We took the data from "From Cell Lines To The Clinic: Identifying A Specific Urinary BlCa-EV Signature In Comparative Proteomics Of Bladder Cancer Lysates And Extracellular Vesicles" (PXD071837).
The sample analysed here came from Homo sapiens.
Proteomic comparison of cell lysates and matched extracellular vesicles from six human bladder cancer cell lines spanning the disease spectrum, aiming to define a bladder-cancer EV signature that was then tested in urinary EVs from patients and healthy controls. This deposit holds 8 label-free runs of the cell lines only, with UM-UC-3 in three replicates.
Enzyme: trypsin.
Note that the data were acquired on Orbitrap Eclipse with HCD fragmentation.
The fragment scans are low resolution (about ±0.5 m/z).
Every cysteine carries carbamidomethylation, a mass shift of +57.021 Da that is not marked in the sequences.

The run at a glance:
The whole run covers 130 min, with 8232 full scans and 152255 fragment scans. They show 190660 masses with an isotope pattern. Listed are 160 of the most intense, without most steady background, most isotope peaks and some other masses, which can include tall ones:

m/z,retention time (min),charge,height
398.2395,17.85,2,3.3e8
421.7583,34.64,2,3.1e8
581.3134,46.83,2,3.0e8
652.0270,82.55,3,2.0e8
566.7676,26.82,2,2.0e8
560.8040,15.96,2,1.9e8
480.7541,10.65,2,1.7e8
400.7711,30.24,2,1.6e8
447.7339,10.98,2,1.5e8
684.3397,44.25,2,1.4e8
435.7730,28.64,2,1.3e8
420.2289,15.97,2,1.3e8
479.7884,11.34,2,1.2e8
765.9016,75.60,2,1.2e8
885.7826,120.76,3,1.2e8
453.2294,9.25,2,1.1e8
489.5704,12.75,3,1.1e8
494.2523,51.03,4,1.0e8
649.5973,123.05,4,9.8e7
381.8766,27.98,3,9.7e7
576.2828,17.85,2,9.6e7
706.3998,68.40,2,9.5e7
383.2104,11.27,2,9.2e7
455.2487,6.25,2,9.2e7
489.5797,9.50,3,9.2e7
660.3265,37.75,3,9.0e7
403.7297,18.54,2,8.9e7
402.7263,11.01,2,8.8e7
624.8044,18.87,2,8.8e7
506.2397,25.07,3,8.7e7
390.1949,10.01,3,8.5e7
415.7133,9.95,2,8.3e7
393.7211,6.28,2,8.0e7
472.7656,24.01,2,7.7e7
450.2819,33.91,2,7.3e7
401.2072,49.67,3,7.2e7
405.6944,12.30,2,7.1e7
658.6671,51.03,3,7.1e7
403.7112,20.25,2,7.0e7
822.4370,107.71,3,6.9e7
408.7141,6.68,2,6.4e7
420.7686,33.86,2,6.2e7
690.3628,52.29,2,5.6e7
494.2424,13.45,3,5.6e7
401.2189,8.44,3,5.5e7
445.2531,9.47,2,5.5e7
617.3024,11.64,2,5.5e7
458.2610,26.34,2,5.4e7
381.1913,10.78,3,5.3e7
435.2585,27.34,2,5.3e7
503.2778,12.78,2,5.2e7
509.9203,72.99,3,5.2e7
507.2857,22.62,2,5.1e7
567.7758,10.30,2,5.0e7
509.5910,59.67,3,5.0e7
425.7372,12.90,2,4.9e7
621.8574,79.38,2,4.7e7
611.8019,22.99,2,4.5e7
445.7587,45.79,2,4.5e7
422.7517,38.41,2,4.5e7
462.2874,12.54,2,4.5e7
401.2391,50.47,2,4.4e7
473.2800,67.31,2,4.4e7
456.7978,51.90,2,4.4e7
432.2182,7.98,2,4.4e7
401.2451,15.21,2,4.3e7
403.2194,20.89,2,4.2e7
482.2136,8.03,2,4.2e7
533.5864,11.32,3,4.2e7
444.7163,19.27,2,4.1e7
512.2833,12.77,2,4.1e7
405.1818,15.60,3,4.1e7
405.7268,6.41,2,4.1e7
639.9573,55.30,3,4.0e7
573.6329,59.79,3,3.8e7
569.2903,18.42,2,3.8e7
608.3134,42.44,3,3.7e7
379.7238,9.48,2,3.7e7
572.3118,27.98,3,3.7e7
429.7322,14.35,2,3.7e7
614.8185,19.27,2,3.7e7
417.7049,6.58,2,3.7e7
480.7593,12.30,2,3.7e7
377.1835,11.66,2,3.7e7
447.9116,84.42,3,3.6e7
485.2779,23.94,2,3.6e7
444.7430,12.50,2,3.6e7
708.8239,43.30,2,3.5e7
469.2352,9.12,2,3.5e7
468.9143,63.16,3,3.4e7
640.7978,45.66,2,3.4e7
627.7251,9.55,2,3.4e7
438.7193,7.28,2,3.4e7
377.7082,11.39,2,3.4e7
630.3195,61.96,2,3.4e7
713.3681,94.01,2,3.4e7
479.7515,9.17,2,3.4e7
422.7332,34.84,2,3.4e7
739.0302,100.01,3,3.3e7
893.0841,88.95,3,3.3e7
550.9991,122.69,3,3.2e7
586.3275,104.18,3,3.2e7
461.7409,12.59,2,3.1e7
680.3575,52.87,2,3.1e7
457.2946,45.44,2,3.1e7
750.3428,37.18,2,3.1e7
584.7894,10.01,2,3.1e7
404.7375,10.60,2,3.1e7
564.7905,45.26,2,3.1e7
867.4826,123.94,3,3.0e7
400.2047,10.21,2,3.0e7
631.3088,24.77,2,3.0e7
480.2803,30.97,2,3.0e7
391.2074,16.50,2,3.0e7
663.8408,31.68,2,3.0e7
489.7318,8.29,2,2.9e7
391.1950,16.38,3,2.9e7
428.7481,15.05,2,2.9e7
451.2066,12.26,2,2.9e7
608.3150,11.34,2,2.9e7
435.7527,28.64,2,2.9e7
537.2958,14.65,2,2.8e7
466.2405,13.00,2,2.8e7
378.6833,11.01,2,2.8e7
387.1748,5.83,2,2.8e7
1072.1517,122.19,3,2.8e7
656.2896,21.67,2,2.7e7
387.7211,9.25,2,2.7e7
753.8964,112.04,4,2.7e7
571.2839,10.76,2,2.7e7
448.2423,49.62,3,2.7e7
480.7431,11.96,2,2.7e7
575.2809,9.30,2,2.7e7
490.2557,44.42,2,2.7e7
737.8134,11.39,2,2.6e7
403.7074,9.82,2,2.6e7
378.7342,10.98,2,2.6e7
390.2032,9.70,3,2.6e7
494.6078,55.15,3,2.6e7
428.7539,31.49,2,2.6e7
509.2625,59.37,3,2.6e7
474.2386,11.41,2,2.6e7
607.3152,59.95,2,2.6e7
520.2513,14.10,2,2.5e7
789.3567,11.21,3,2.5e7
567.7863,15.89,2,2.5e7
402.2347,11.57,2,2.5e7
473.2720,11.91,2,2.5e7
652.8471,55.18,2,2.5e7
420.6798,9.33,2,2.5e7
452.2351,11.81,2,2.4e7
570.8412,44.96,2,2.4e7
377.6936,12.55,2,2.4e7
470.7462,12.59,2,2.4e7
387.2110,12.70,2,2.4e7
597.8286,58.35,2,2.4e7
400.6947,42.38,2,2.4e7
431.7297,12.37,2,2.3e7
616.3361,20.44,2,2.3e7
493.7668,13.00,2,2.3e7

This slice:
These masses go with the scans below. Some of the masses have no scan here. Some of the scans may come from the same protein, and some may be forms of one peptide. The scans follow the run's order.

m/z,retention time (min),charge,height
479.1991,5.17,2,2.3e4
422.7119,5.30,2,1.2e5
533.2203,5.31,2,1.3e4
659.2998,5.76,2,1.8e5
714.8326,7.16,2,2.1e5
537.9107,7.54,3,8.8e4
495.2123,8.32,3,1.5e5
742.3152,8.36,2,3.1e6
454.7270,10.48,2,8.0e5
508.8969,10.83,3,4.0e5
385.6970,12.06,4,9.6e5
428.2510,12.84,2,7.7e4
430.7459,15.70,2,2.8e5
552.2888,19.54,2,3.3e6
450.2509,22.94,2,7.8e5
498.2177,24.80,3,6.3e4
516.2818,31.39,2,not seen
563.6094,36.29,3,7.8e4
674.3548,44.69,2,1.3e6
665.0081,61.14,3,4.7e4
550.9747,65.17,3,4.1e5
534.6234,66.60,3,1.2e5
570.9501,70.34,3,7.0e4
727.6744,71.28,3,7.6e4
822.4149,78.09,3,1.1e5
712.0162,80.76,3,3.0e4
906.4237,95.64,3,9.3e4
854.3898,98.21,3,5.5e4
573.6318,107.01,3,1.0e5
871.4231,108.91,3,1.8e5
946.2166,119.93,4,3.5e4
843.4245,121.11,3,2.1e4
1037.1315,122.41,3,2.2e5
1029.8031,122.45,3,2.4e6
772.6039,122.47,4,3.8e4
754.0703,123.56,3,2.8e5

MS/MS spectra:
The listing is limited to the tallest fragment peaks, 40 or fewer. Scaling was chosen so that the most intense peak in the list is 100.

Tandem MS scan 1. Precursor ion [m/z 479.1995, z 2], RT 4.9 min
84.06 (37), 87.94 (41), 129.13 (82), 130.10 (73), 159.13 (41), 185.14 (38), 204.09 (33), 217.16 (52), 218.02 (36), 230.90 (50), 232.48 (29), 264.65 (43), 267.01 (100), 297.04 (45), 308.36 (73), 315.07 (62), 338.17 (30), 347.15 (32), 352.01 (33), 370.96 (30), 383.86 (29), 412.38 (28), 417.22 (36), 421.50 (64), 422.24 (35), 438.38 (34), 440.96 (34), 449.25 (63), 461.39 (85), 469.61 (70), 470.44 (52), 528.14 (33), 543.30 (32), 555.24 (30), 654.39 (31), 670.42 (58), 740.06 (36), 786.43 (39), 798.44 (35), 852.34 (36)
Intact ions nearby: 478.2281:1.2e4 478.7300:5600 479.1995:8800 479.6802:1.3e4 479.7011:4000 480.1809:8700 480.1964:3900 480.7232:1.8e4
Call: DGDDAHEAK - almost certain, 99%
From: Integrin alpha-6 (ITGA6, P23229)
Assigned peaks: y3 347.15; y5 555.24; y6 670.42; b7 740.06; b7++ 370.96; a1 87.94

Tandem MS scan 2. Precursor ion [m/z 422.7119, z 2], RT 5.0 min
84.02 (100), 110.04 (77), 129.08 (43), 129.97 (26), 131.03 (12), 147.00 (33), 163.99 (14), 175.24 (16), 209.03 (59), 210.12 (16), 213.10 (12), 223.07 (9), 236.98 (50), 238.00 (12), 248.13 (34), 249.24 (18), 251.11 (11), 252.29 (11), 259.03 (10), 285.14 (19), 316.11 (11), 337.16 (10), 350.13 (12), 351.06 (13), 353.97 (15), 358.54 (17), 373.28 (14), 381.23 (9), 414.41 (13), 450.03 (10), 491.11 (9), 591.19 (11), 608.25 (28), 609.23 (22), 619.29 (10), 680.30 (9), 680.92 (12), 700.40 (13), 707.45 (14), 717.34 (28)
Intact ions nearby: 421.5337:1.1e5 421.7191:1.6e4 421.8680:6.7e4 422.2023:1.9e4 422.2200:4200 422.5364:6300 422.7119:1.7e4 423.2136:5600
Call: HVGSSETK - almost certain, 99%
From: Pyrroline-5-carboxylate reductase 3 (PYCR3, Q53H96)
Assigned peaks: y1 147.00; y2 248.13; y6 608.25; y7 707.45; b2 236.98; b4 381.23; y1-H2O 129.08; y6-NH3 591.19; b7-H2O 680.30; a2 209.03

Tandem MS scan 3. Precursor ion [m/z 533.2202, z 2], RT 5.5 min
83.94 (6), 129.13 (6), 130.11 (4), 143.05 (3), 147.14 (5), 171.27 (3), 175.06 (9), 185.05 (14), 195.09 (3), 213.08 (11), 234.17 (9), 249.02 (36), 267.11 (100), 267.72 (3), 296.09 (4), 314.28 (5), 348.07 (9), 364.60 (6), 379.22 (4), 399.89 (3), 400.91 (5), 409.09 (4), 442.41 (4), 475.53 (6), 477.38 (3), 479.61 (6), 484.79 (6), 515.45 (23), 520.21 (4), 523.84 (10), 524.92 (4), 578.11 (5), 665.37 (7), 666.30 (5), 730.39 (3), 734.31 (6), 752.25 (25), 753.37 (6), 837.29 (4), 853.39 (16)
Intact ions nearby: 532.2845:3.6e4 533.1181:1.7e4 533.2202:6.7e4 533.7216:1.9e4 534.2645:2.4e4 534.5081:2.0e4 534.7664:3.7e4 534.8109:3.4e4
Call: DPTSSNDDSK - almost certain, 99%
From: CCR4-NOT transcription complex subunit 2 (CNOT2, Q9NZN8)
Assigned peaks: y1 147.14; y2 234.17; y6 665.37; y7 752.25; y8 853.39; b2 213.08; b3 314.28; y1-H2O 129.13; y7-H2O 734.31; b2-H2O 195.09; b3-H2O 296.09; a2 185.05; y7 iso1 753.37

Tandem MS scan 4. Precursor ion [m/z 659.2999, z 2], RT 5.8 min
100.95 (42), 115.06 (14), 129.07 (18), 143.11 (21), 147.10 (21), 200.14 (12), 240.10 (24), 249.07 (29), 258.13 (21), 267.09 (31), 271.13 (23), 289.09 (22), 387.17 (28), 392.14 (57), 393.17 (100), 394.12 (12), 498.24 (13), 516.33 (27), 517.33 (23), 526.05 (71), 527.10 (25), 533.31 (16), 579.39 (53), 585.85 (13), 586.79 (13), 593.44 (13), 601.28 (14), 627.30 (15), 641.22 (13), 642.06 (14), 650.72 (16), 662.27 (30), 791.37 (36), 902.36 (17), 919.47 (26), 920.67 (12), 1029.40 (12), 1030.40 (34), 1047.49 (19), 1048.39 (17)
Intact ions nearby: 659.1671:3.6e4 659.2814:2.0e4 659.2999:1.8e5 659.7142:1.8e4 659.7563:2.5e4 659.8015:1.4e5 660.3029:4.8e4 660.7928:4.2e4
Call: AAQQQEEQEEK - almost certain, 99%
From: Immunoglobulin-binding protein 1 (IGBP1, P78318)
Assigned peaks: y1 147.10; y4 533.31; y5 662.27; y6 791.37; y7 919.47; y8 1047.49; b2 143.11; b3 271.13; y1-H2O 129.07; y2-H2O 258.13; y4-NH3 516.33; y7-NH3 902.36; y8-NH3 1030.40; y9-H2O++ 579.39; a2 115.06; y3-H2O or y6-H2O++ 387.17

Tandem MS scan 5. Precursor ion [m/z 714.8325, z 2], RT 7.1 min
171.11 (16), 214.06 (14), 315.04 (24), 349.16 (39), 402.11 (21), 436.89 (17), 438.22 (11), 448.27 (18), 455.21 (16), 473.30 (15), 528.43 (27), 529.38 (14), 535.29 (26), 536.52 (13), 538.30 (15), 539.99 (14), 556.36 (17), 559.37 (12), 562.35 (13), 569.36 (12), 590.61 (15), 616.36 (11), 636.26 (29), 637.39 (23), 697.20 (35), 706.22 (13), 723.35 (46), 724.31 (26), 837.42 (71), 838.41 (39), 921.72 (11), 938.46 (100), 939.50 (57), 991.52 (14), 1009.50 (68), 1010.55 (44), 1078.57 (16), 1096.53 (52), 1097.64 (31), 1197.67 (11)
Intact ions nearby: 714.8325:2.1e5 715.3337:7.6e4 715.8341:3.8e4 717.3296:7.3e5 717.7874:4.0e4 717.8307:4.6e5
Call: GSSTSATNSTSVSSR - almost certain, 99%
From: PCNA-associated factor (PCLAF, Q15004)
Assigned peaks: y3 349.16; y4 448.27; y5 535.29; y6 636.26; y7 723.35; y8 837.42; y9 938.46; y10 1009.50; y11 1096.53; y12 1197.67; y10-H2O 991.52; y11-H2O 1078.57; y11-H2O++ 539.99; b3-H2O 214.06; b4-H2O 315.04; b5-H2O 402.11; b6-H2O 473.30; y7 iso1 724.31; y8 iso1 838.41; y9 iso1 939.50; y10 iso1 1010.55; y11 iso1 1097.64

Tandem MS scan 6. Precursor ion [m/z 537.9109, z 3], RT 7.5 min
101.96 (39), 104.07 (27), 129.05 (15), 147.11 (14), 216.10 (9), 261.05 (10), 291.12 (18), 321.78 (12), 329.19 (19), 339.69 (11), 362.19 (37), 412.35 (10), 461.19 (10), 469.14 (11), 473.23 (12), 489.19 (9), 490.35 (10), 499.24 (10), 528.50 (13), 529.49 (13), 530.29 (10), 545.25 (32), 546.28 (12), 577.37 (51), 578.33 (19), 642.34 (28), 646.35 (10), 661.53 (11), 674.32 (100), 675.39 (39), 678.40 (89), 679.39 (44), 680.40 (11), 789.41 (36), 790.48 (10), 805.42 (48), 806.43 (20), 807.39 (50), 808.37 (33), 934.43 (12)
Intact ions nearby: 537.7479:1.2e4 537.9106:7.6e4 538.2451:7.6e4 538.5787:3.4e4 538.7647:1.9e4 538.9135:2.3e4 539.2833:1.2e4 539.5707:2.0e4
Call: KAESEEMETSQAGSK - almost certain, 99%
From: Heat shock 70 kDa protein 4 (HSPA4, P34932)
Assigned peaks: y1 147.11; y3 291.12; y4 362.19; y5 490.35; y6 577.37; y7 678.40; y7++ 339.69; y8 807.39; y12++ 642.34; b3 329.19; b5 545.25; b6 674.32; b7 805.42; b8 934.43; b12++ 661.53; y1-H2O 129.05; y2-H2O 216.10; y5-NH3 473.23; a6 646.35; imm. M 104.07; b5 iso1 546.28; y6 iso1 578.33; b6 iso1 675.39; y7 iso1 679.39; b7 iso1 806.43; y8 iso1 808.37

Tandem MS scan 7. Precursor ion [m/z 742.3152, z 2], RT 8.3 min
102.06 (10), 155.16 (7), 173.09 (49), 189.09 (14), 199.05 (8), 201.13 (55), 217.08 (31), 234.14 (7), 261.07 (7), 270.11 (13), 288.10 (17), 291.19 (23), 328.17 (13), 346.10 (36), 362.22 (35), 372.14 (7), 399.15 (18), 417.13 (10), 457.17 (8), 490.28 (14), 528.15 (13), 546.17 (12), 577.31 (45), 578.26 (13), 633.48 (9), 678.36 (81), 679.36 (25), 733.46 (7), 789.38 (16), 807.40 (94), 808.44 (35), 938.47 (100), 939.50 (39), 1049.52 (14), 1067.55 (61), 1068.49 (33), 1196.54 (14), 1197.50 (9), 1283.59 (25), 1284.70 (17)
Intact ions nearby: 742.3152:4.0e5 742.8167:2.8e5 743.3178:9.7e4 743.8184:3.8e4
Compared with scan 6, the neutral mass is about 128.10 Da lighter. Shared peaks include that scan's y3, y4, y5, y6, y7 and y8. Moved by the same mass: scan 6's b3 to 201.13 (b2 here), b5 to 417.13 (b4 here), b6 to 546.17 (b5 here).
Call: AESEEMETSQAGSK - almost certain, 99%
From: Heat shock 70 kDa protein 4 (HSPA4, P34932)
Assigned peaks: y2 234.14; y3 291.19; y4 362.22; y5 490.28; y6 577.31; y7 678.36; y8 807.40; y9 938.47; y10 1067.55; y11 1196.54; y12 1283.59; b2 201.13; b3 288.10; b4 417.13; b5 546.17; y8-H2O 789.38; y10-H2O 1049.52; y12-H2O++ 633.48; b3-H2O 270.11; b4-H2O 399.15; b5-H2O 528.15; a2 173.09; p-H2O++ 733.46; y6 iso1 578.26; y7 iso1 679.36; y8 iso1 808.44; y9 iso1 939.50; y10 iso1 1068.49; y11 iso1 1197.50; y12 iso1 1284.70

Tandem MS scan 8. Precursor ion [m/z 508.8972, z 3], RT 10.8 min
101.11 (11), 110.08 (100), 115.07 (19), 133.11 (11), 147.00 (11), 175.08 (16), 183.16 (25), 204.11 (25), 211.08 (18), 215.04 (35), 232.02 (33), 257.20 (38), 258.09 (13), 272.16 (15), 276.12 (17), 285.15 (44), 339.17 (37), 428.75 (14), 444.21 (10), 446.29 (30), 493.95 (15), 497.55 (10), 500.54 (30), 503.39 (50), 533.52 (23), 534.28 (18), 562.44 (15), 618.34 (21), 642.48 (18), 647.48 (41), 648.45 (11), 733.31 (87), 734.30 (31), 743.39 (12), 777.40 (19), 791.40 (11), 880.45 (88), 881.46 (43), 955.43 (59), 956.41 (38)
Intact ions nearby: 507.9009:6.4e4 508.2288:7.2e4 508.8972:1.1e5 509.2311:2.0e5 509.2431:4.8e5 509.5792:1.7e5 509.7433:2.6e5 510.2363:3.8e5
Call: ACPLQPDHTNDEK - highly likely, 90%
From: PCNA-associated factor (PCLAF, Q15004)
Assigned peaks: y1 147.00; y2 276.12; y6 743.39; y8 955.43; y11++ 647.48; b2 232.02; a2 204.11; imm. H 110.08; y8 iso1 956.41

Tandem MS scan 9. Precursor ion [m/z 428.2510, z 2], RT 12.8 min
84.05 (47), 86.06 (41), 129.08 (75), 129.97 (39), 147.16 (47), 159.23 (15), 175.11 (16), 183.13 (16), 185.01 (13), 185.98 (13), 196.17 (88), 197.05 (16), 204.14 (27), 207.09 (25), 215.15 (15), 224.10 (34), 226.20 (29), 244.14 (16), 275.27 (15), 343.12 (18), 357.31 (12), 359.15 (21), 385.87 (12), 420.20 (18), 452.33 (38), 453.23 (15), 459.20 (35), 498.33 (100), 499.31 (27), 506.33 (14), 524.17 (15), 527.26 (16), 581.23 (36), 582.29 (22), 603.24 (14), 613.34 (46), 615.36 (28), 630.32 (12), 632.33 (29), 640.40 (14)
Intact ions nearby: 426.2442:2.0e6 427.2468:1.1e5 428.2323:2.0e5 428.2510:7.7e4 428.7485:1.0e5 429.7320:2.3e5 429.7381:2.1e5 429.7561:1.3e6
Call: KPEPEKK - more likely than not, 65% or IEQQLPK - less likely, 15%
From: Isoform 12 of Titin (TTN, Q8WZ42-12), if the peptide is right
Assigned peaks (best match): y1 147.16; y2 275.27; y5 630.32; b2 226.20; b4 452.33; b5 581.23; y1-H2O 129.08; b4 iso1 453.23

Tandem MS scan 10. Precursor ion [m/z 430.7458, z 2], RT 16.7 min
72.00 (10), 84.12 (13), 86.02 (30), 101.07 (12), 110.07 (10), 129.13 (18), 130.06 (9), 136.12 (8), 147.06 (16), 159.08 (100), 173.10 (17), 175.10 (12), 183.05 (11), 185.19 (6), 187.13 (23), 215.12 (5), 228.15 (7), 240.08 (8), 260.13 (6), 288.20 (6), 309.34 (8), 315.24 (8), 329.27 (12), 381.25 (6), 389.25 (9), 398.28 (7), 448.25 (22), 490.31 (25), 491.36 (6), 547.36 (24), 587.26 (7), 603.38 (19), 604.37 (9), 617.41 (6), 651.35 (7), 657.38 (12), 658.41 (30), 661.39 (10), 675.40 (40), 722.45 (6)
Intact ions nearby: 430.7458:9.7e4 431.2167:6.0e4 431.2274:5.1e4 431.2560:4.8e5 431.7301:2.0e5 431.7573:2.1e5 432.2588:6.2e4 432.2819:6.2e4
Call: EQITTLR - highly likely, 90%
Assigned peaks: y1 175.10; y2 288.20; y3 389.25; y4 490.31; y5 603.38; b2-H2O 240.08; imm. L/I 86.02; y4 iso1 491.36; y5 iso1 604.37

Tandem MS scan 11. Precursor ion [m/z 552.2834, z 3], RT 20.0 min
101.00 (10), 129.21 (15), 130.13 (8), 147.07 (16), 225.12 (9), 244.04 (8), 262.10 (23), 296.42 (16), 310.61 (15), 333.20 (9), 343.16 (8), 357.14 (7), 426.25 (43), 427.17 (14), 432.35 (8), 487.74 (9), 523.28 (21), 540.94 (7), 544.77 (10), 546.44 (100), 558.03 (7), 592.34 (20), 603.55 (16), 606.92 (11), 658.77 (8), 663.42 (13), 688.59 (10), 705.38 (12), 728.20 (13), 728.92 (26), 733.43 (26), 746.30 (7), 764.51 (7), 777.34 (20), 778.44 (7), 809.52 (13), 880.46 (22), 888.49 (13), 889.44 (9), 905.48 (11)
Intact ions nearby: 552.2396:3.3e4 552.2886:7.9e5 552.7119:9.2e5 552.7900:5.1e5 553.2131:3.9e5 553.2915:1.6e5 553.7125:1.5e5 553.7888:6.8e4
Call: QASRPPIQNACVADK - almost certain, 99%
From: Ribosomal RNA processing protein 36 homolog (RRP36, Q96EU6)
Assigned peaks: y1 147.07; y2 262.10; y3 333.20; y4 432.35; y5 592.34; y6 663.42; y7 777.34; y8 905.48; y11++ 606.92; y13++ 728.20; y1-H2O 129.21; y2-H2O 244.04; b4-NH3 426.25; b9-H2O++ 487.74; b11-H2O++ 603.55; b13-H2O++ 688.59; a1 101.00; b5-NH3 or b10-H2O++ 523.28; p-H2O+++ 546.44; b4-NH3 iso1 427.17; y7 iso1 778.44

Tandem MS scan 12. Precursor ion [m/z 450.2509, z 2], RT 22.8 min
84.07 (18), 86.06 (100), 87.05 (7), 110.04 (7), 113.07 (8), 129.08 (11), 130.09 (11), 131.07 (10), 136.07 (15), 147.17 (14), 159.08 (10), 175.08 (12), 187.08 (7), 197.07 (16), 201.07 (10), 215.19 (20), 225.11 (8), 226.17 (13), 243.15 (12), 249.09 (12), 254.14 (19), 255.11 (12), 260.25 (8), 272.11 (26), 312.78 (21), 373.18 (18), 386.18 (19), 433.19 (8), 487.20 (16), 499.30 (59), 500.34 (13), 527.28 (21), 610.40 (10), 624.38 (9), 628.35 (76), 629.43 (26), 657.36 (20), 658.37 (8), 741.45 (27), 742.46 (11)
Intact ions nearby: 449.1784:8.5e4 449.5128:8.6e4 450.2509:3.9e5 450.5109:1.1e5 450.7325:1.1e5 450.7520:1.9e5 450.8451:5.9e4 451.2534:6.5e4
Call: GTIEINPR - highly likely, 90%
Assigned peaks: y1 175.08; y3 386.18; y4 499.30; y5 628.35; y6 741.45; b2 159.08; a4 373.18; b3-H2O or y2-H2O 254.14; y2 or b3 272.11; b6-H2O or y5-H2O 610.40; imm. L/I 86.06; y4 iso1 500.34; y5 iso1 629.43; y6 iso1 742.46

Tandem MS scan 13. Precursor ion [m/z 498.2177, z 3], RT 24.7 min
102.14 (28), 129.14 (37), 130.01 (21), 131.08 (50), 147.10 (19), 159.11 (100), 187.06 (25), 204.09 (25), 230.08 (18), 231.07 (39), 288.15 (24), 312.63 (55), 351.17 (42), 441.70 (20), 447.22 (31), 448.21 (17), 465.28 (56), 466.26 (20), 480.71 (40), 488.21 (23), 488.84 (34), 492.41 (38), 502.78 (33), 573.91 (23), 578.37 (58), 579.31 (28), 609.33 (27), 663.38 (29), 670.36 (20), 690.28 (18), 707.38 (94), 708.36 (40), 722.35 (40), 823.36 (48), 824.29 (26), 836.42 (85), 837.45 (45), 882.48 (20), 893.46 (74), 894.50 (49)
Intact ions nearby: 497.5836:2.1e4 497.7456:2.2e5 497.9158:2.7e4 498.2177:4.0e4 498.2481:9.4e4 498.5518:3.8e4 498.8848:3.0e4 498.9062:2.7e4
Call: QFAWHCSESGQR - almost certain, 99%
From: WD repeat and FYVE domain-containing protein 2 (WDFY2, Q96P53)
Assigned peaks: y4 447.22; y6 663.38; y7 823.36; y8++ 480.71; y9++ 573.91; y10++ 609.33; b5 670.36; p-H2O+++ 492.41; imm. W 159.11; y7 iso1 824.29

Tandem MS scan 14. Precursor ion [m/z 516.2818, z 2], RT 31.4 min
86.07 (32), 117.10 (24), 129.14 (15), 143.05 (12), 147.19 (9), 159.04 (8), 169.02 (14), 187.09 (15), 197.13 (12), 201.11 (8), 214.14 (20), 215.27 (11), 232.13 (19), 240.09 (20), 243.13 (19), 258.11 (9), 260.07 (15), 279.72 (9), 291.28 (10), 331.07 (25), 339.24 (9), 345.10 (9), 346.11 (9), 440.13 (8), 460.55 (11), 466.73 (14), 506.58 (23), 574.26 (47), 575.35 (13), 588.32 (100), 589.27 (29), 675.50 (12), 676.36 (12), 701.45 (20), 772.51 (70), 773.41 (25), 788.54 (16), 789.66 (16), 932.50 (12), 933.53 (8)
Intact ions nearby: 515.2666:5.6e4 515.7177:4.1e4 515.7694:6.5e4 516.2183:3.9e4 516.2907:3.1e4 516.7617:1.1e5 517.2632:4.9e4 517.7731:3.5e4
Call: CVPTDKAIK - highly likely, 90%
From: Putative ribosomal protein eS26-like (RPS26P11, Q5JNZ5)
Assigned peaks: y1 147.19; y3 331.07; y5 574.26; y6 675.50; y7 772.51; b6 701.45; y1-H2O 129.14; b3-H2O 339.24; b4-H2O 440.13; a2 232.13; y2-NH3 or b2-NH3 243.13; b2 or y2 260.07; imm. L/I 86.07; y5 iso1 575.35; y7 iso1 773.41

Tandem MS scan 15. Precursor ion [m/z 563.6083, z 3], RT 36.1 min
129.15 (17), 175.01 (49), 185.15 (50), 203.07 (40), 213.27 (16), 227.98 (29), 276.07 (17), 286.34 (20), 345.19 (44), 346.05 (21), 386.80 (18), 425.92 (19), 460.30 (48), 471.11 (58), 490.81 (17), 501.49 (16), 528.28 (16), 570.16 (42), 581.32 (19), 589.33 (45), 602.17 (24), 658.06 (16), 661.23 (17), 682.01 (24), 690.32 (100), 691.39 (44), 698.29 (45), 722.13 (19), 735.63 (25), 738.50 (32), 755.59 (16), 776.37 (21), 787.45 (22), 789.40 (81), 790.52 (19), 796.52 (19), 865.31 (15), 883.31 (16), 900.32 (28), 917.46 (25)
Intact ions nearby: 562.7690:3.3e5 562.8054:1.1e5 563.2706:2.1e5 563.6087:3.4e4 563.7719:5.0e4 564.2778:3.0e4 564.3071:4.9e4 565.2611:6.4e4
Call: TTPNSGDVQVTEDAVR - almost certain, 99%
From: General transcription factor IIF subunit 1 (GTF2F1, P35269)
Assigned peaks: y1 175.01; y3 345.19; y4 460.30; y5 589.33; y6 690.32; y7 789.40; y8 917.46; b2 203.07; b8++ 386.80; b9 900.32; y6 iso1 691.39; y7 iso1 790.52

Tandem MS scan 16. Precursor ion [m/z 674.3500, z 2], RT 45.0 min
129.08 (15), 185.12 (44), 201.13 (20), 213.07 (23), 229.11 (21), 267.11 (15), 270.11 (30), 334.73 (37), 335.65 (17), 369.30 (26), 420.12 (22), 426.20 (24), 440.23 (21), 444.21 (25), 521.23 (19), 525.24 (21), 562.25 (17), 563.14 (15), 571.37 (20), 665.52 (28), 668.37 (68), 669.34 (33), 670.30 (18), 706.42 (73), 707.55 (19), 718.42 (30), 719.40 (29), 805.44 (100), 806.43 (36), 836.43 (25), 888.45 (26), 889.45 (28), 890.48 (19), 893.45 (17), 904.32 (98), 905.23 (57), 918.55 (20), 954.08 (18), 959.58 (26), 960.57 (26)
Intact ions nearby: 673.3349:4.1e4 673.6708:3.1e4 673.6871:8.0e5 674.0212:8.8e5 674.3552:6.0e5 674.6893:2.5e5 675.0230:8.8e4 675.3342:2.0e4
Call: LDNTVVGQTSWK - almost certain, 99%
From: Serine/threonine-protein kinase N2 (PKN2, Q16513) (or a close relative)
Assigned peaks: y3 420.12; y4 521.23; y6 706.42; y7 805.44; y8 904.32; b2 229.11; b4 444.21; y1-H2O 129.08; b4-H2O 426.20; b5-H2O 525.24; a2 201.13; p-H2O++ 665.52; y6 iso1 707.55; y7 iso1 806.43; y8 iso1 905.23

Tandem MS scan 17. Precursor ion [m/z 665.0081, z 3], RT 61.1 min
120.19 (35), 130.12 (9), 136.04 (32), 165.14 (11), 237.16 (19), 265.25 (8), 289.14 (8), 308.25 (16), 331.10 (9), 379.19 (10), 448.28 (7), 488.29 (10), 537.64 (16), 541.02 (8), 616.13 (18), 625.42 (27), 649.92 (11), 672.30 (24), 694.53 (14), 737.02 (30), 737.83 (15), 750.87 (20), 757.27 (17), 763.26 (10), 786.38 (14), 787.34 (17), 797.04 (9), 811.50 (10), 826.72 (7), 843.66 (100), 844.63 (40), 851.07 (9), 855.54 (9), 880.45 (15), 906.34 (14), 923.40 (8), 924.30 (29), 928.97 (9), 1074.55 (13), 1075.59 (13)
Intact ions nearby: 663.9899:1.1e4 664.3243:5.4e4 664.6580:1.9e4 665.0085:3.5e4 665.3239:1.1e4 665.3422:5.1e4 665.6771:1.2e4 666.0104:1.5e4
Call: FCNVELRPPPASPQQPR - almost certain, 99%
From: cGMP-inhibited 3',5'-cyclic phosphodiesterase 3B (PDE3B, Q13370)
Assigned peaks: y5 625.42; y8 880.45; y10 1074.55; y10++ 537.64; y12++ 672.30; y13++ 737.02; y14++ 786.38; y15++ 843.66; y16++ 923.40; b2 308.25; b6 763.26; y11++ or y16+++ 616.13; imm. F 120.19

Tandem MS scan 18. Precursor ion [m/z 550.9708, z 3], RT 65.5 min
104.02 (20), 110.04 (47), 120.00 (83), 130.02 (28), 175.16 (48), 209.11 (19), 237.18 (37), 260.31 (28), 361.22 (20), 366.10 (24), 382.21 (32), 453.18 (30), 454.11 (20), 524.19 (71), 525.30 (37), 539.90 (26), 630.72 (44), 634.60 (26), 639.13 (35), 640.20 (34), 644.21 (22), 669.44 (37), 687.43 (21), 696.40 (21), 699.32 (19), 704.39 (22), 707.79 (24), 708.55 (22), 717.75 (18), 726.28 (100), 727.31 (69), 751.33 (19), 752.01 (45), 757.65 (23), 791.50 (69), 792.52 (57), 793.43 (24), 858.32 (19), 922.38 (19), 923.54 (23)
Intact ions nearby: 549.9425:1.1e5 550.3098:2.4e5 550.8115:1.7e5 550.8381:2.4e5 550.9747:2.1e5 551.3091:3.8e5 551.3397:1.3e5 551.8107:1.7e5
Call: HVFIGDHSGQVTILK - almost certain, 99%
From: WD repeat and FYVE domain-containing protein 2 (WDFY2, Q96P53)
Assigned peaks: y2 260.31; y12++ 634.60; y13++ 707.79; y14++ 757.65; b2 237.18; b6 669.44; b10++ 539.90; b13++ 696.40; b13-H2O++ 687.43; a2 209.11; imm. H 110.04; imm. F 120.00

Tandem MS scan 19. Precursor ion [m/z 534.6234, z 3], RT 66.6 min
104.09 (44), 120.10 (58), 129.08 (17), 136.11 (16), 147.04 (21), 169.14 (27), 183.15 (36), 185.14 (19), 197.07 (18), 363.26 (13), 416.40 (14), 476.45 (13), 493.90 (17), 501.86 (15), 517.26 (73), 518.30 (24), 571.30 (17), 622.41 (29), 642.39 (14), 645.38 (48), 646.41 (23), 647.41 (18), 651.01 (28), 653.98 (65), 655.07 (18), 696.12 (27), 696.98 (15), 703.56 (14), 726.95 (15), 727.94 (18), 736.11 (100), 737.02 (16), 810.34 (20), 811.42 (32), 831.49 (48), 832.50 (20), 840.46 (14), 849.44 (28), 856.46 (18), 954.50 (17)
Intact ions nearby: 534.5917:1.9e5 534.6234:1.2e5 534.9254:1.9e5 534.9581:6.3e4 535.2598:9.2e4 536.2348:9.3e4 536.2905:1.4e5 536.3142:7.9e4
Call: VPVPQHLPEDLTEK - highly likely, 90%
From: Pogo transposable element with KRAB domain (POGK, Q9P215)
Assigned peaks: y1 147.04; y7 831.49; y7++ 416.40; y11++ 653.98; y12++ 703.56; y13+++ 501.86; b2 197.07; y1-H2O 129.08; a2 169.14; y7 iso1 832.50

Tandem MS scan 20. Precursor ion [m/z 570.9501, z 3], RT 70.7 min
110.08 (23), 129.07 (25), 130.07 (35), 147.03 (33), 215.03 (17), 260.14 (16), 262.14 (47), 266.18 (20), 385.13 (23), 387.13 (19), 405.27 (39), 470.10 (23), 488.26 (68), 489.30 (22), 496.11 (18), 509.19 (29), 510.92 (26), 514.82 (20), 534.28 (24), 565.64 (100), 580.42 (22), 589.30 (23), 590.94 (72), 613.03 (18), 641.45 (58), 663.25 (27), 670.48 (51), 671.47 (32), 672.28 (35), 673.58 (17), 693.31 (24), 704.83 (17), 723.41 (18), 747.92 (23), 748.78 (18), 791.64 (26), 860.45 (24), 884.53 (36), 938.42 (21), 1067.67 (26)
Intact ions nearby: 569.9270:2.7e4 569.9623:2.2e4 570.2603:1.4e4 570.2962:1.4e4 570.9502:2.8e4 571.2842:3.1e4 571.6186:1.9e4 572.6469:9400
Call: QGPFTLEEHALPEDK - almost certain, 99%
From: Pseudouridylate synthase TRUB1 (TRUB1, Q8WWH5)
Assigned peaks: y1 147.03; y2 262.14; y4 488.26; y6 672.28; y7++ 405.27; y8 938.42; y9 1067.67; y9++ 534.28; y10++ 590.94; y11++ 641.45; b7++ 387.13; y1-H2O 129.07; y1-NH3 130.07; b3-NH3 or b5++ 266.18; y8++ or y4-H2O 470.10; imm. H 110.08; y4 iso1 489.30

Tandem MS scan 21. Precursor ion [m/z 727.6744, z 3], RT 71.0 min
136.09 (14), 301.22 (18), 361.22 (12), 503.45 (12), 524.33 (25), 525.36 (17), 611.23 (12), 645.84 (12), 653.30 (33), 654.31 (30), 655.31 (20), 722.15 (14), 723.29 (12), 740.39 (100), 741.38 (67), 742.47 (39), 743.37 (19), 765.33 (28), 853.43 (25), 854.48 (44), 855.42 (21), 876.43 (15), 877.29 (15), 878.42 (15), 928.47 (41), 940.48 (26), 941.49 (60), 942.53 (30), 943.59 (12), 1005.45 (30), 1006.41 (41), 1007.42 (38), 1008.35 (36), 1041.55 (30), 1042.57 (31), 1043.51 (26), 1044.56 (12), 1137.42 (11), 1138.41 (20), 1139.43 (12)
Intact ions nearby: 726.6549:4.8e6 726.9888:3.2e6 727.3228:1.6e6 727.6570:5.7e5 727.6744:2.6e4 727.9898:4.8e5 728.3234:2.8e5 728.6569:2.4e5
Call: QLVSCSSDGGIAVWNMDVSR - about even, 60%
From: WD repeat and FYVE domain-containing protein 1 (WDFY1, Q8IWB7), if the peptide is right
Assigned peaks: y3 361.22; y8 1006.41; y12++ 653.30; b16++ 853.43; b8 or y16++ 877.29

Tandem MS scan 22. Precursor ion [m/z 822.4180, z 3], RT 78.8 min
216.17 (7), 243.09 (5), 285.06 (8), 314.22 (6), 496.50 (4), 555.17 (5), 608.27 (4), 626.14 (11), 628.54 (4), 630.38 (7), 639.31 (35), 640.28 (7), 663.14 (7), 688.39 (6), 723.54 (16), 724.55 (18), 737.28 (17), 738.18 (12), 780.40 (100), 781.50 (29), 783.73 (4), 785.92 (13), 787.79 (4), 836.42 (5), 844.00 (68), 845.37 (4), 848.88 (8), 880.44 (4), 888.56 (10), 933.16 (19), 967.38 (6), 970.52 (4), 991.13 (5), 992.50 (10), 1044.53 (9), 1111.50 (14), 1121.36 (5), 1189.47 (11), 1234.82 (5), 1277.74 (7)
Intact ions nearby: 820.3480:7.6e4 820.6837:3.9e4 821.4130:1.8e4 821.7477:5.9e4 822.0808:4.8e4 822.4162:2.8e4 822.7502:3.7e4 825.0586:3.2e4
Call: GRAELVCLSGPHPVPDPPGPEGAR - highly likely, 90%
From: Esterase OVCA2 (OVCA2, Q8WZ82)
Assigned peaks: y8 780.40; y10 992.50; y16++ 783.73; b6 626.14; b12 1277.74; b12++ 639.31; b14++ 737.28; b15++ 785.92; b12-H2O++ 630.38; y8 iso1 781.50

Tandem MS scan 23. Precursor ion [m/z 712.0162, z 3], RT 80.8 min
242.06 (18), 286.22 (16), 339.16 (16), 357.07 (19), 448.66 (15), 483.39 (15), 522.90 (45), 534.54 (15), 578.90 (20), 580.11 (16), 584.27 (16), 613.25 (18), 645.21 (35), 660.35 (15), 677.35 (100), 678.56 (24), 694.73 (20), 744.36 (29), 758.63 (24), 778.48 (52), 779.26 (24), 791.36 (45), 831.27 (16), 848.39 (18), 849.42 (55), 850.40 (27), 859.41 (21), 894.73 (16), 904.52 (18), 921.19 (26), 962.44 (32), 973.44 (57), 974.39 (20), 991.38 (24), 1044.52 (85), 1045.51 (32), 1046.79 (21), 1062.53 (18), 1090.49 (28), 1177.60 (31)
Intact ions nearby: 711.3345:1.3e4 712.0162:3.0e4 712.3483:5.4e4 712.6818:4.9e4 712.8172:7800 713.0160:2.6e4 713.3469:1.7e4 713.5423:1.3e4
Call: REDFQDISVPVQEDELSK - highly likely, 90%
From: Ubiquitin carboxyl-terminal hydrolase 1 (USP1, O94782)
Assigned peaks: y7 848.39; y9 1044.52; y9++ 522.90; b2 286.22; b5++ 339.16; b6 791.36; b7 904.52; b8 991.38; b9 1090.49; b15++ 894.73; y7-NH3 831.27; b8-H2O 973.44; b8-H2O iso1 974.39; y9 iso1 1045.51

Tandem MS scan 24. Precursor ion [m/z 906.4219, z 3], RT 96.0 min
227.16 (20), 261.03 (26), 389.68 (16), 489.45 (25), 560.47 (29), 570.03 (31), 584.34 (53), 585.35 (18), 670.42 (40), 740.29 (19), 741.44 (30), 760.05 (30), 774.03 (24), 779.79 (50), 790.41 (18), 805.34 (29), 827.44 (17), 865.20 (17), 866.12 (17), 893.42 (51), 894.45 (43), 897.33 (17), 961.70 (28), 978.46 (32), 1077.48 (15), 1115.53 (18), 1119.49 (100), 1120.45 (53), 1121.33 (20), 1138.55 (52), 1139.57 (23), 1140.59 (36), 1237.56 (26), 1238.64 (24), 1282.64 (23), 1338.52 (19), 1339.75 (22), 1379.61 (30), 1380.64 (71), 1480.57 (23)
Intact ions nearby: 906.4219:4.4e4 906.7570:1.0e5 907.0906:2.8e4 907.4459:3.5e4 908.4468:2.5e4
Call: RMPQAPPSLCVTPYPEPSECSWK - almost certain, 99%
From: Valine--tRNA ligase (VARS1, P26640)
Assigned peaks: y7 893.42; y9 1119.49; y9++ 560.47; y10 1282.64; y11 1379.61; y12 1480.57; y13++ 790.41; b5 584.34; b7++ 389.68; b9 978.46; b10 1138.55; b10++ 570.03; b11 1237.56; b17++ 961.70; b20-H2O++ 1140.59; b5 iso1 585.35; y9 iso1 1120.45; b10 iso1 1139.57; b11 iso1 1238.64

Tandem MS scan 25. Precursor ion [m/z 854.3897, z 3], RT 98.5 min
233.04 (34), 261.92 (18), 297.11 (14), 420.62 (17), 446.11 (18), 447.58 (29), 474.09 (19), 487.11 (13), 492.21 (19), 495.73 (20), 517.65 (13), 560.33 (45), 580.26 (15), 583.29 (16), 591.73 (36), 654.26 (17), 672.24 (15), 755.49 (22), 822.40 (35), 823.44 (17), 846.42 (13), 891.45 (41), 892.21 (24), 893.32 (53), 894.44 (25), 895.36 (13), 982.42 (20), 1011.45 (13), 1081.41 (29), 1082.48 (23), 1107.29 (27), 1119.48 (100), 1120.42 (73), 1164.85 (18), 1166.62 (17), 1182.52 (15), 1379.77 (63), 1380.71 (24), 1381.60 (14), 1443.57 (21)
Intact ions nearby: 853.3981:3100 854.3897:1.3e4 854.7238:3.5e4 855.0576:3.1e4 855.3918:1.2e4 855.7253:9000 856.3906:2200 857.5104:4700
Against scan 24, this peptide measures about 156.10 Da lighter. Recurring here: that scan's y7, y9, y9++ and y11. Moved by the same mass: that scan's b9 to 822.40 (b8 here), b10 to 982.42 (b9 here), b11 to 1081.41 (b10 here).
Call: MPQAPPSLCVTPYPEPSECSWK - highly likely, 90%
From: Valine--tRNA ligase (VARS1, P26640)
Assigned peaks: y4 580.26; y7 893.32; y9 1119.48; y9++ 560.33; y11 1379.77; b8 822.40; b9 982.42; b10 1081.41; b11 1182.52; b11++ 591.73; b8 iso1 823.44; y7 iso1 894.44; b10 iso1 1082.48; y9 iso1 1120.42; y11 iso1 1380.71

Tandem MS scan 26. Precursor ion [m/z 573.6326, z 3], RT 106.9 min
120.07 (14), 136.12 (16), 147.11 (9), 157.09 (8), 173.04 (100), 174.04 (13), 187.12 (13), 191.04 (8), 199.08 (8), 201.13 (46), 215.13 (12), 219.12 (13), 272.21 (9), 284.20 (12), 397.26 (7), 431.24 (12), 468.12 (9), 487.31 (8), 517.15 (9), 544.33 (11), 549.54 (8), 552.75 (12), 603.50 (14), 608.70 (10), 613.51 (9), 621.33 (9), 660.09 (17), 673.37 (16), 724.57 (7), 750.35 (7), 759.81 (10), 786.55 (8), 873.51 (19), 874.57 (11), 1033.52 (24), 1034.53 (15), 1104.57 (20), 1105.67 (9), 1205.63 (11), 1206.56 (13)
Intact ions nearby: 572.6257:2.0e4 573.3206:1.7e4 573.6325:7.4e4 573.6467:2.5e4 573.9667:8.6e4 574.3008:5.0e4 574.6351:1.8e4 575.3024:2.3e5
Call: SLAELTACSIELFHK - almost certain, 99%
From: Protein FAM114A2 (FAM114A2, Q9NRY5)
Assigned peaks: y1 147.11; y2 284.20; y3 431.24; y4 544.33; y5 673.37; y6 786.55; y7 873.51; y8 1033.52; y8++ 517.15; y9 1104.57; y9++ 552.75; y10 1205.63; y10++ 603.50; y11++ 660.09; y12++ 724.57; y13++ 759.81; b2 201.13; b3 272.21; a2 173.04; imm. F 120.07; y7 iso1 874.57; y8 iso1 1034.53; y9 iso1 1105.67

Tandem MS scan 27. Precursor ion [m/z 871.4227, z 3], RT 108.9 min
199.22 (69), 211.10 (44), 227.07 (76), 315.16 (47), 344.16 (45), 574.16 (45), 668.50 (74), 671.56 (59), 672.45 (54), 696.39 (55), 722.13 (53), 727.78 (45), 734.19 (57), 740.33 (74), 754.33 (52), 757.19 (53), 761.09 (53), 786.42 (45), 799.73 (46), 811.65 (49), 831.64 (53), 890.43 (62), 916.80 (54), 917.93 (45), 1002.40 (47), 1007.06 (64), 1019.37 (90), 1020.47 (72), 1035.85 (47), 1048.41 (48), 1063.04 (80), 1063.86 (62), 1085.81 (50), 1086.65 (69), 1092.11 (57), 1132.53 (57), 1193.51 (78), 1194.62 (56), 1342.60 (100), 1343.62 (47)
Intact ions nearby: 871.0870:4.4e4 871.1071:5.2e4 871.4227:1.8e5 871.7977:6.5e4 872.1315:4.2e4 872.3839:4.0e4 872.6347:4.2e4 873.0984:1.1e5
Call: DDIETPLLTEAAPILEDGNCEPAK picked at isotope +1 - highly likely, 90%
From: Protein FAM114A2 (FAM114A2, Q9NRY5)
Assigned peaks: y3 315.16; y8 890.43; y9 1019.37; y10 1132.53; y12 1342.60; b3 344.16; b5 574.16; b14++ 740.33; y9 iso1 1020.47; y12 iso1 1343.62

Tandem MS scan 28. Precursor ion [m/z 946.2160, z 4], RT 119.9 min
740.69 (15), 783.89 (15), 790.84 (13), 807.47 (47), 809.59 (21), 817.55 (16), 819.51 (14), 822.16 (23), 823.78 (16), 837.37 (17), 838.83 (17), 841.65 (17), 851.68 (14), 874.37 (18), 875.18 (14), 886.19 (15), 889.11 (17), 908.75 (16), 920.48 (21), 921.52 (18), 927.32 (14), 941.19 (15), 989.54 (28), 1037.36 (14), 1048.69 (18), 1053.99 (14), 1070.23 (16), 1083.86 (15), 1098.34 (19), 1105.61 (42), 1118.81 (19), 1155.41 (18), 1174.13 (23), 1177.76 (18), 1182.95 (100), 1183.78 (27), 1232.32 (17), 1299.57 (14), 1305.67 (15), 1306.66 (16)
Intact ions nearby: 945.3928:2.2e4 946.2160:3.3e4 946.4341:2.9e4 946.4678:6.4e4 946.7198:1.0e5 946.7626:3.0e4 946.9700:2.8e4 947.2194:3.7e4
Call: GHVEPGEDDLETALRETQEEAGIEAGQLTIIEGFK - highly likely, 90%
From: Bis(5'-nucleosyl)-tetraphosphatase [asymmetrical] (NUDT2, P50583)
Assigned peaks: y7 807.47; y8 920.48; y9 1048.69; y10 1105.61; y12 1305.67; b18++ 989.54; b19++ 1053.99; b20++ 1118.81; b22++ 1182.95

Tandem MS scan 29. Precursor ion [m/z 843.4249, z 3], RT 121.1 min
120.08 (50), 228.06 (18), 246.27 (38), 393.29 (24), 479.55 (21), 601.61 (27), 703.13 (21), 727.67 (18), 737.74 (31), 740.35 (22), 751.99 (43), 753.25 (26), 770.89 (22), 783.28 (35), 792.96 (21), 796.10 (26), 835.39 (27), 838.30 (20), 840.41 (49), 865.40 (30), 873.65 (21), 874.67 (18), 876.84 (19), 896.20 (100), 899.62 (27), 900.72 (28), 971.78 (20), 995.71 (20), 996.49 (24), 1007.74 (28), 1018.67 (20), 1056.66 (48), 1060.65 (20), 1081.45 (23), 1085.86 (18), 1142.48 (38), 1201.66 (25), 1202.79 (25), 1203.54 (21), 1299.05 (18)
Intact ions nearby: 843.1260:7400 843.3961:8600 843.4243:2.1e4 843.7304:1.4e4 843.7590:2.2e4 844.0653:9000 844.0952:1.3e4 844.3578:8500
Call: MNYETVLSLEFPFPKPDMITR - highly likely, 90%
From: Pogo transposable element with KRAB domain (POGK, Q9P215)
Assigned peaks: y8++ 479.55; y10 1201.66; y10++ 601.61; y13++ 796.10; y15++ 896.20; y18++ 1060.65; y19++ 1142.48; b2 246.27; b14++ 835.39; b2-H2O 228.06; imm. F 120.08

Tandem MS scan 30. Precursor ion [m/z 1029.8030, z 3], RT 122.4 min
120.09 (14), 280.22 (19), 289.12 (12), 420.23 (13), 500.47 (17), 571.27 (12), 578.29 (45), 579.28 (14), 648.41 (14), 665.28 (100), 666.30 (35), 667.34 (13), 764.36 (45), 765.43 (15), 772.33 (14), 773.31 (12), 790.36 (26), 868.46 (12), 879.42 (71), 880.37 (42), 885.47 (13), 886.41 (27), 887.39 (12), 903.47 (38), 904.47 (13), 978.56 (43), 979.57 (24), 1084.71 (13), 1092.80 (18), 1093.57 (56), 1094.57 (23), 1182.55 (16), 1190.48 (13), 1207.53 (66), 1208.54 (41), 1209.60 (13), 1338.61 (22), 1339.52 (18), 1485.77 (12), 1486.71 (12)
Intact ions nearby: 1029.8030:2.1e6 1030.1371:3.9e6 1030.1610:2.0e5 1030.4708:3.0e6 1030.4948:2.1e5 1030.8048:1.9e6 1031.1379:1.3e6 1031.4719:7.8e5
Call: LMSANASDLPLSIECFMNDVDVSGTMNR - almost certain, 99%
From: Heat shock 70 kDa protein 4 (HSPA4, P34932)
Assigned peaks: y2 289.12; y3 420.23; y5 578.29; y6 665.28; y7 764.36; y8 879.42; y9 978.56; y10 1093.57; y11 1207.53; y12 1338.61; y13 1485.77; y19++ 1092.80; b8 790.36; b9 903.47; y11-NH3 1190.48; b6-NH3 571.27; b8-H2O 772.33; b9-H2O 885.47; b9-NH3 886.41; b12-H2O 1182.55; imm. F 120.09; y5 iso1 579.28; y6 iso1 666.30; y7 iso1 765.43; y8 iso1 880.37; b9-NH3 iso1 887.39; b9 iso1 904.47; y9 iso1 979.57; y10 iso1 1094.57; y11 iso1 1208.54; y12 iso1 1339.52; y13 iso1 1486.71

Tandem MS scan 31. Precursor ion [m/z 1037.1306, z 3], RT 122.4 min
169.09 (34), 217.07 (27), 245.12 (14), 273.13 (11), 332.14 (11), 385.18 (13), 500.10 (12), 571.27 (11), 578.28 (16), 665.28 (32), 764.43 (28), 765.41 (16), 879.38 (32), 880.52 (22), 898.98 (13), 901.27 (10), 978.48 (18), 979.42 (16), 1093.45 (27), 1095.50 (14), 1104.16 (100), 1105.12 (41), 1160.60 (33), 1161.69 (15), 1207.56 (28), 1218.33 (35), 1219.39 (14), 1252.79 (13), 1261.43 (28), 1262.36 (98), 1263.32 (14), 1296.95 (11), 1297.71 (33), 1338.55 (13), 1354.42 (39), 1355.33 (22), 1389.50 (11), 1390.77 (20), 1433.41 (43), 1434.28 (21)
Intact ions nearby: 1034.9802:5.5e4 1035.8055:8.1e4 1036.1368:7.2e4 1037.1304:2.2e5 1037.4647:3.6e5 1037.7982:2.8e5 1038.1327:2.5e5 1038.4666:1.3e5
Compared with scan 30, this peptide measures about 21.98 Da heavier. Shared peaks include scan 30's y5, y6, y7, y8, y9, y10, y11 and y12. Shifted by that mass, divided by the ion's charge: that scan's y19++ to 1104.16.
Call: LMSANASDLPLSIECFMNDVDVSGTMNR with a sodium ion in place of a proton (+21.982 Da); the site is not settled - highly likely, 90%
From: Heat shock 70 kDa protein 4 (HSPA4, P34932)
Assigned peaks: y5 578.28; y6 665.28; y7 764.43; y8 879.38; y9 978.48; y10 1093.45; y11 1207.56; y12 1338.55; y15++ 898.98; y19++ 1104.16; y20++ 1160.60; y21++ 1218.33; y22++ 1261.43; y23++ 1296.95; y24++ 1354.42; y25++ 1389.50; y26++ 1433.41; b2 245.12; b3 332.14; y22-H2O++ 1252.79; b4-H2O 385.18; b6-NH3 571.27; a2 217.07; y7 iso1 765.41; y8 iso1 880.52

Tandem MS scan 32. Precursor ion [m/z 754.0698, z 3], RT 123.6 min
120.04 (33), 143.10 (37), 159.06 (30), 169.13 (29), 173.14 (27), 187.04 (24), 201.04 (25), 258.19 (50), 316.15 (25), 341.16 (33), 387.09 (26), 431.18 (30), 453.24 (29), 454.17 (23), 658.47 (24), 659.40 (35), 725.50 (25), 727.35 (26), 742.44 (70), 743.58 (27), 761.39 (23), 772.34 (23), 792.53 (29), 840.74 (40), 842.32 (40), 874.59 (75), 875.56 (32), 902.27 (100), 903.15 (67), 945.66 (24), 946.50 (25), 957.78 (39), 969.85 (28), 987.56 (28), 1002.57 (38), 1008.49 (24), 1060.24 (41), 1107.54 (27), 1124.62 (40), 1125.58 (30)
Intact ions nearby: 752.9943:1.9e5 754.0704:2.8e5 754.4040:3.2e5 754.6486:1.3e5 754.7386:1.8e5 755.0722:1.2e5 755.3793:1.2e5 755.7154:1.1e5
Call: VEGFASQPEAALRIHATHLGR - about even, 50%
From: Protein mab-21-like 4 (MAB21L4, Q08AI8), if the peptide is right
Assigned peaks: y3++ 173.14; y12++ 658.47; y18+++ 659.40; b9 945.66; a2 201.04; a3 258.19; imm. F 120.04

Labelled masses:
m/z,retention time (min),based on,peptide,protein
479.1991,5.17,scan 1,DGDDAHEAK,ITGA6
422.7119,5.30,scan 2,HVGSSETK,PYCR3
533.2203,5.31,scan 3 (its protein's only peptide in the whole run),DPTSSNDDSK,CNOT2 (rests on one peptide)
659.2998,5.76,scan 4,AAQQQEEQEEK,IGBP1
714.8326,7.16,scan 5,GSSTSATNSTSVSSR,PCLAF
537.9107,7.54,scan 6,KAESEEMETSQAGSK,HSPA4
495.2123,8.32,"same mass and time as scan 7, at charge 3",AESEEMETSQAGSK,HSPA4
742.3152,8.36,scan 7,AESEEMETSQAGSK,HSPA4
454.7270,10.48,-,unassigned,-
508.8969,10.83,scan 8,ACPLQPDHTNDEK,PCLAF
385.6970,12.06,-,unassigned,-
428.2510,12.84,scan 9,KPEPEKK (uncertain),"TTN, if the peptide is right"
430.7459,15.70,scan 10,EQITTLR,-
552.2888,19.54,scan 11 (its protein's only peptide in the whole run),QASRPPIQNACVADK,RRP36 (rests on one peptide)
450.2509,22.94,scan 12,GTIEINPR,-
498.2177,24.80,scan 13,QFAWHCSESGQR,WDFY2
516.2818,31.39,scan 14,CVPTDKAIK,RPS26P11
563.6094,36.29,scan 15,TTPNSGDVQVTEDAVR,GTF2F1
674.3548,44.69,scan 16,LDNTVVGQTSWK,PKN2 (or a close relative)
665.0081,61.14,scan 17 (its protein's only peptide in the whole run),FCNVELRPPPASPQQPR,PDE3B (rests on one peptide)
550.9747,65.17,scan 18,HVFIGDHSGQVTILK,WDFY2
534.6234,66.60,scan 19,VPVPQHLPEDLTEK,POGK
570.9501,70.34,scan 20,QGPFTLEEHALPEDK,TRUB1
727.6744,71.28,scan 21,QLVSCSSDGGIAVWNMDVSR (uncertain),"WDFY1, if the peptide is right"
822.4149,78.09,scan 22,GRAELVCLSGPHPVPDPPGPEGAR,OVCA2
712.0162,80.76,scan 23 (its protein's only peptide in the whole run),REDFQDISVPVQEDELSK,USP1 (rests on one peptide)
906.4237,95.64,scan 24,RMPQAPPSLCVTPYPEPSECSWK,VARS1
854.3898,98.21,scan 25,MPQAPPSLCVTPYPEPSECSWK,VARS1
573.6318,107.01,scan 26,SLAELTACSIELFHK,FAM114A2
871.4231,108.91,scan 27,DDIETPLLTEAAPILEDGNCEPAK picked at isotope +1,FAM114A2
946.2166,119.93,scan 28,GHVEPGEDDLETALRETQEEAGIEAGQLTIIEGFK,NUDT2
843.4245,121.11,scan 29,MNYETVLSLEFPFPKPDMITR,POGK
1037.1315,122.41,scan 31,LMSANASDLPLSIECFMNDVDVSGTMNR with a sodium ion in place of a proton (+21.982 Da); the site is not settled,HSPA4
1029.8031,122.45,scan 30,LMSANASDLPLSIECFMNDVDVSGTMNR,HSPA4
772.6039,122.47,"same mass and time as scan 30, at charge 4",LMSANASDLPLSIECFMNDVDVSGTMNR,HSPA4
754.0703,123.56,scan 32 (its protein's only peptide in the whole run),VEGFASQPEAALRIHATHLGR (only a guess),"MAB21L4, if the peptide is right (rests on one peptide)"

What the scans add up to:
- Scans 5 and 8: 2 peptides of PCNA-associated factor (PCLAF, Q15004). These scans cover residues 27-41 and 98-110 of its 111 residues.
- Scans 6, 7, 30 and 31: 3 peptides of Heat shock 70 kDa protein 4 (HSPA4, P34932). These scans cover residues 276-303 and 543-557 of its 840 residues.
- Scans 13 and 18: 2 peptides of WD repeat and FYVE domain-containing protein 2 (WDFY2, Q96P53). These scans cover residues 137-148 and 169-183 of its 400 residues.
- Scans 19 and 29: 2 peptides of Pogo transposable element with KRAB domain (POGK, Q9P215). These scans cover residues 78-98 and 325-338 of its 609 residues.
- Scans 24 and 25: 2 peptides of Valine--tRNA ligase (VARS1, P26640). These scans cover residues 1078-1100 of its 1264 residues.
- Scans 26 and 27: 2 peptides of Protein FAM114A2 (FAM114A2, Q9NRY5). These scans cover residues 5-28 and 381-395 of its 505 residues.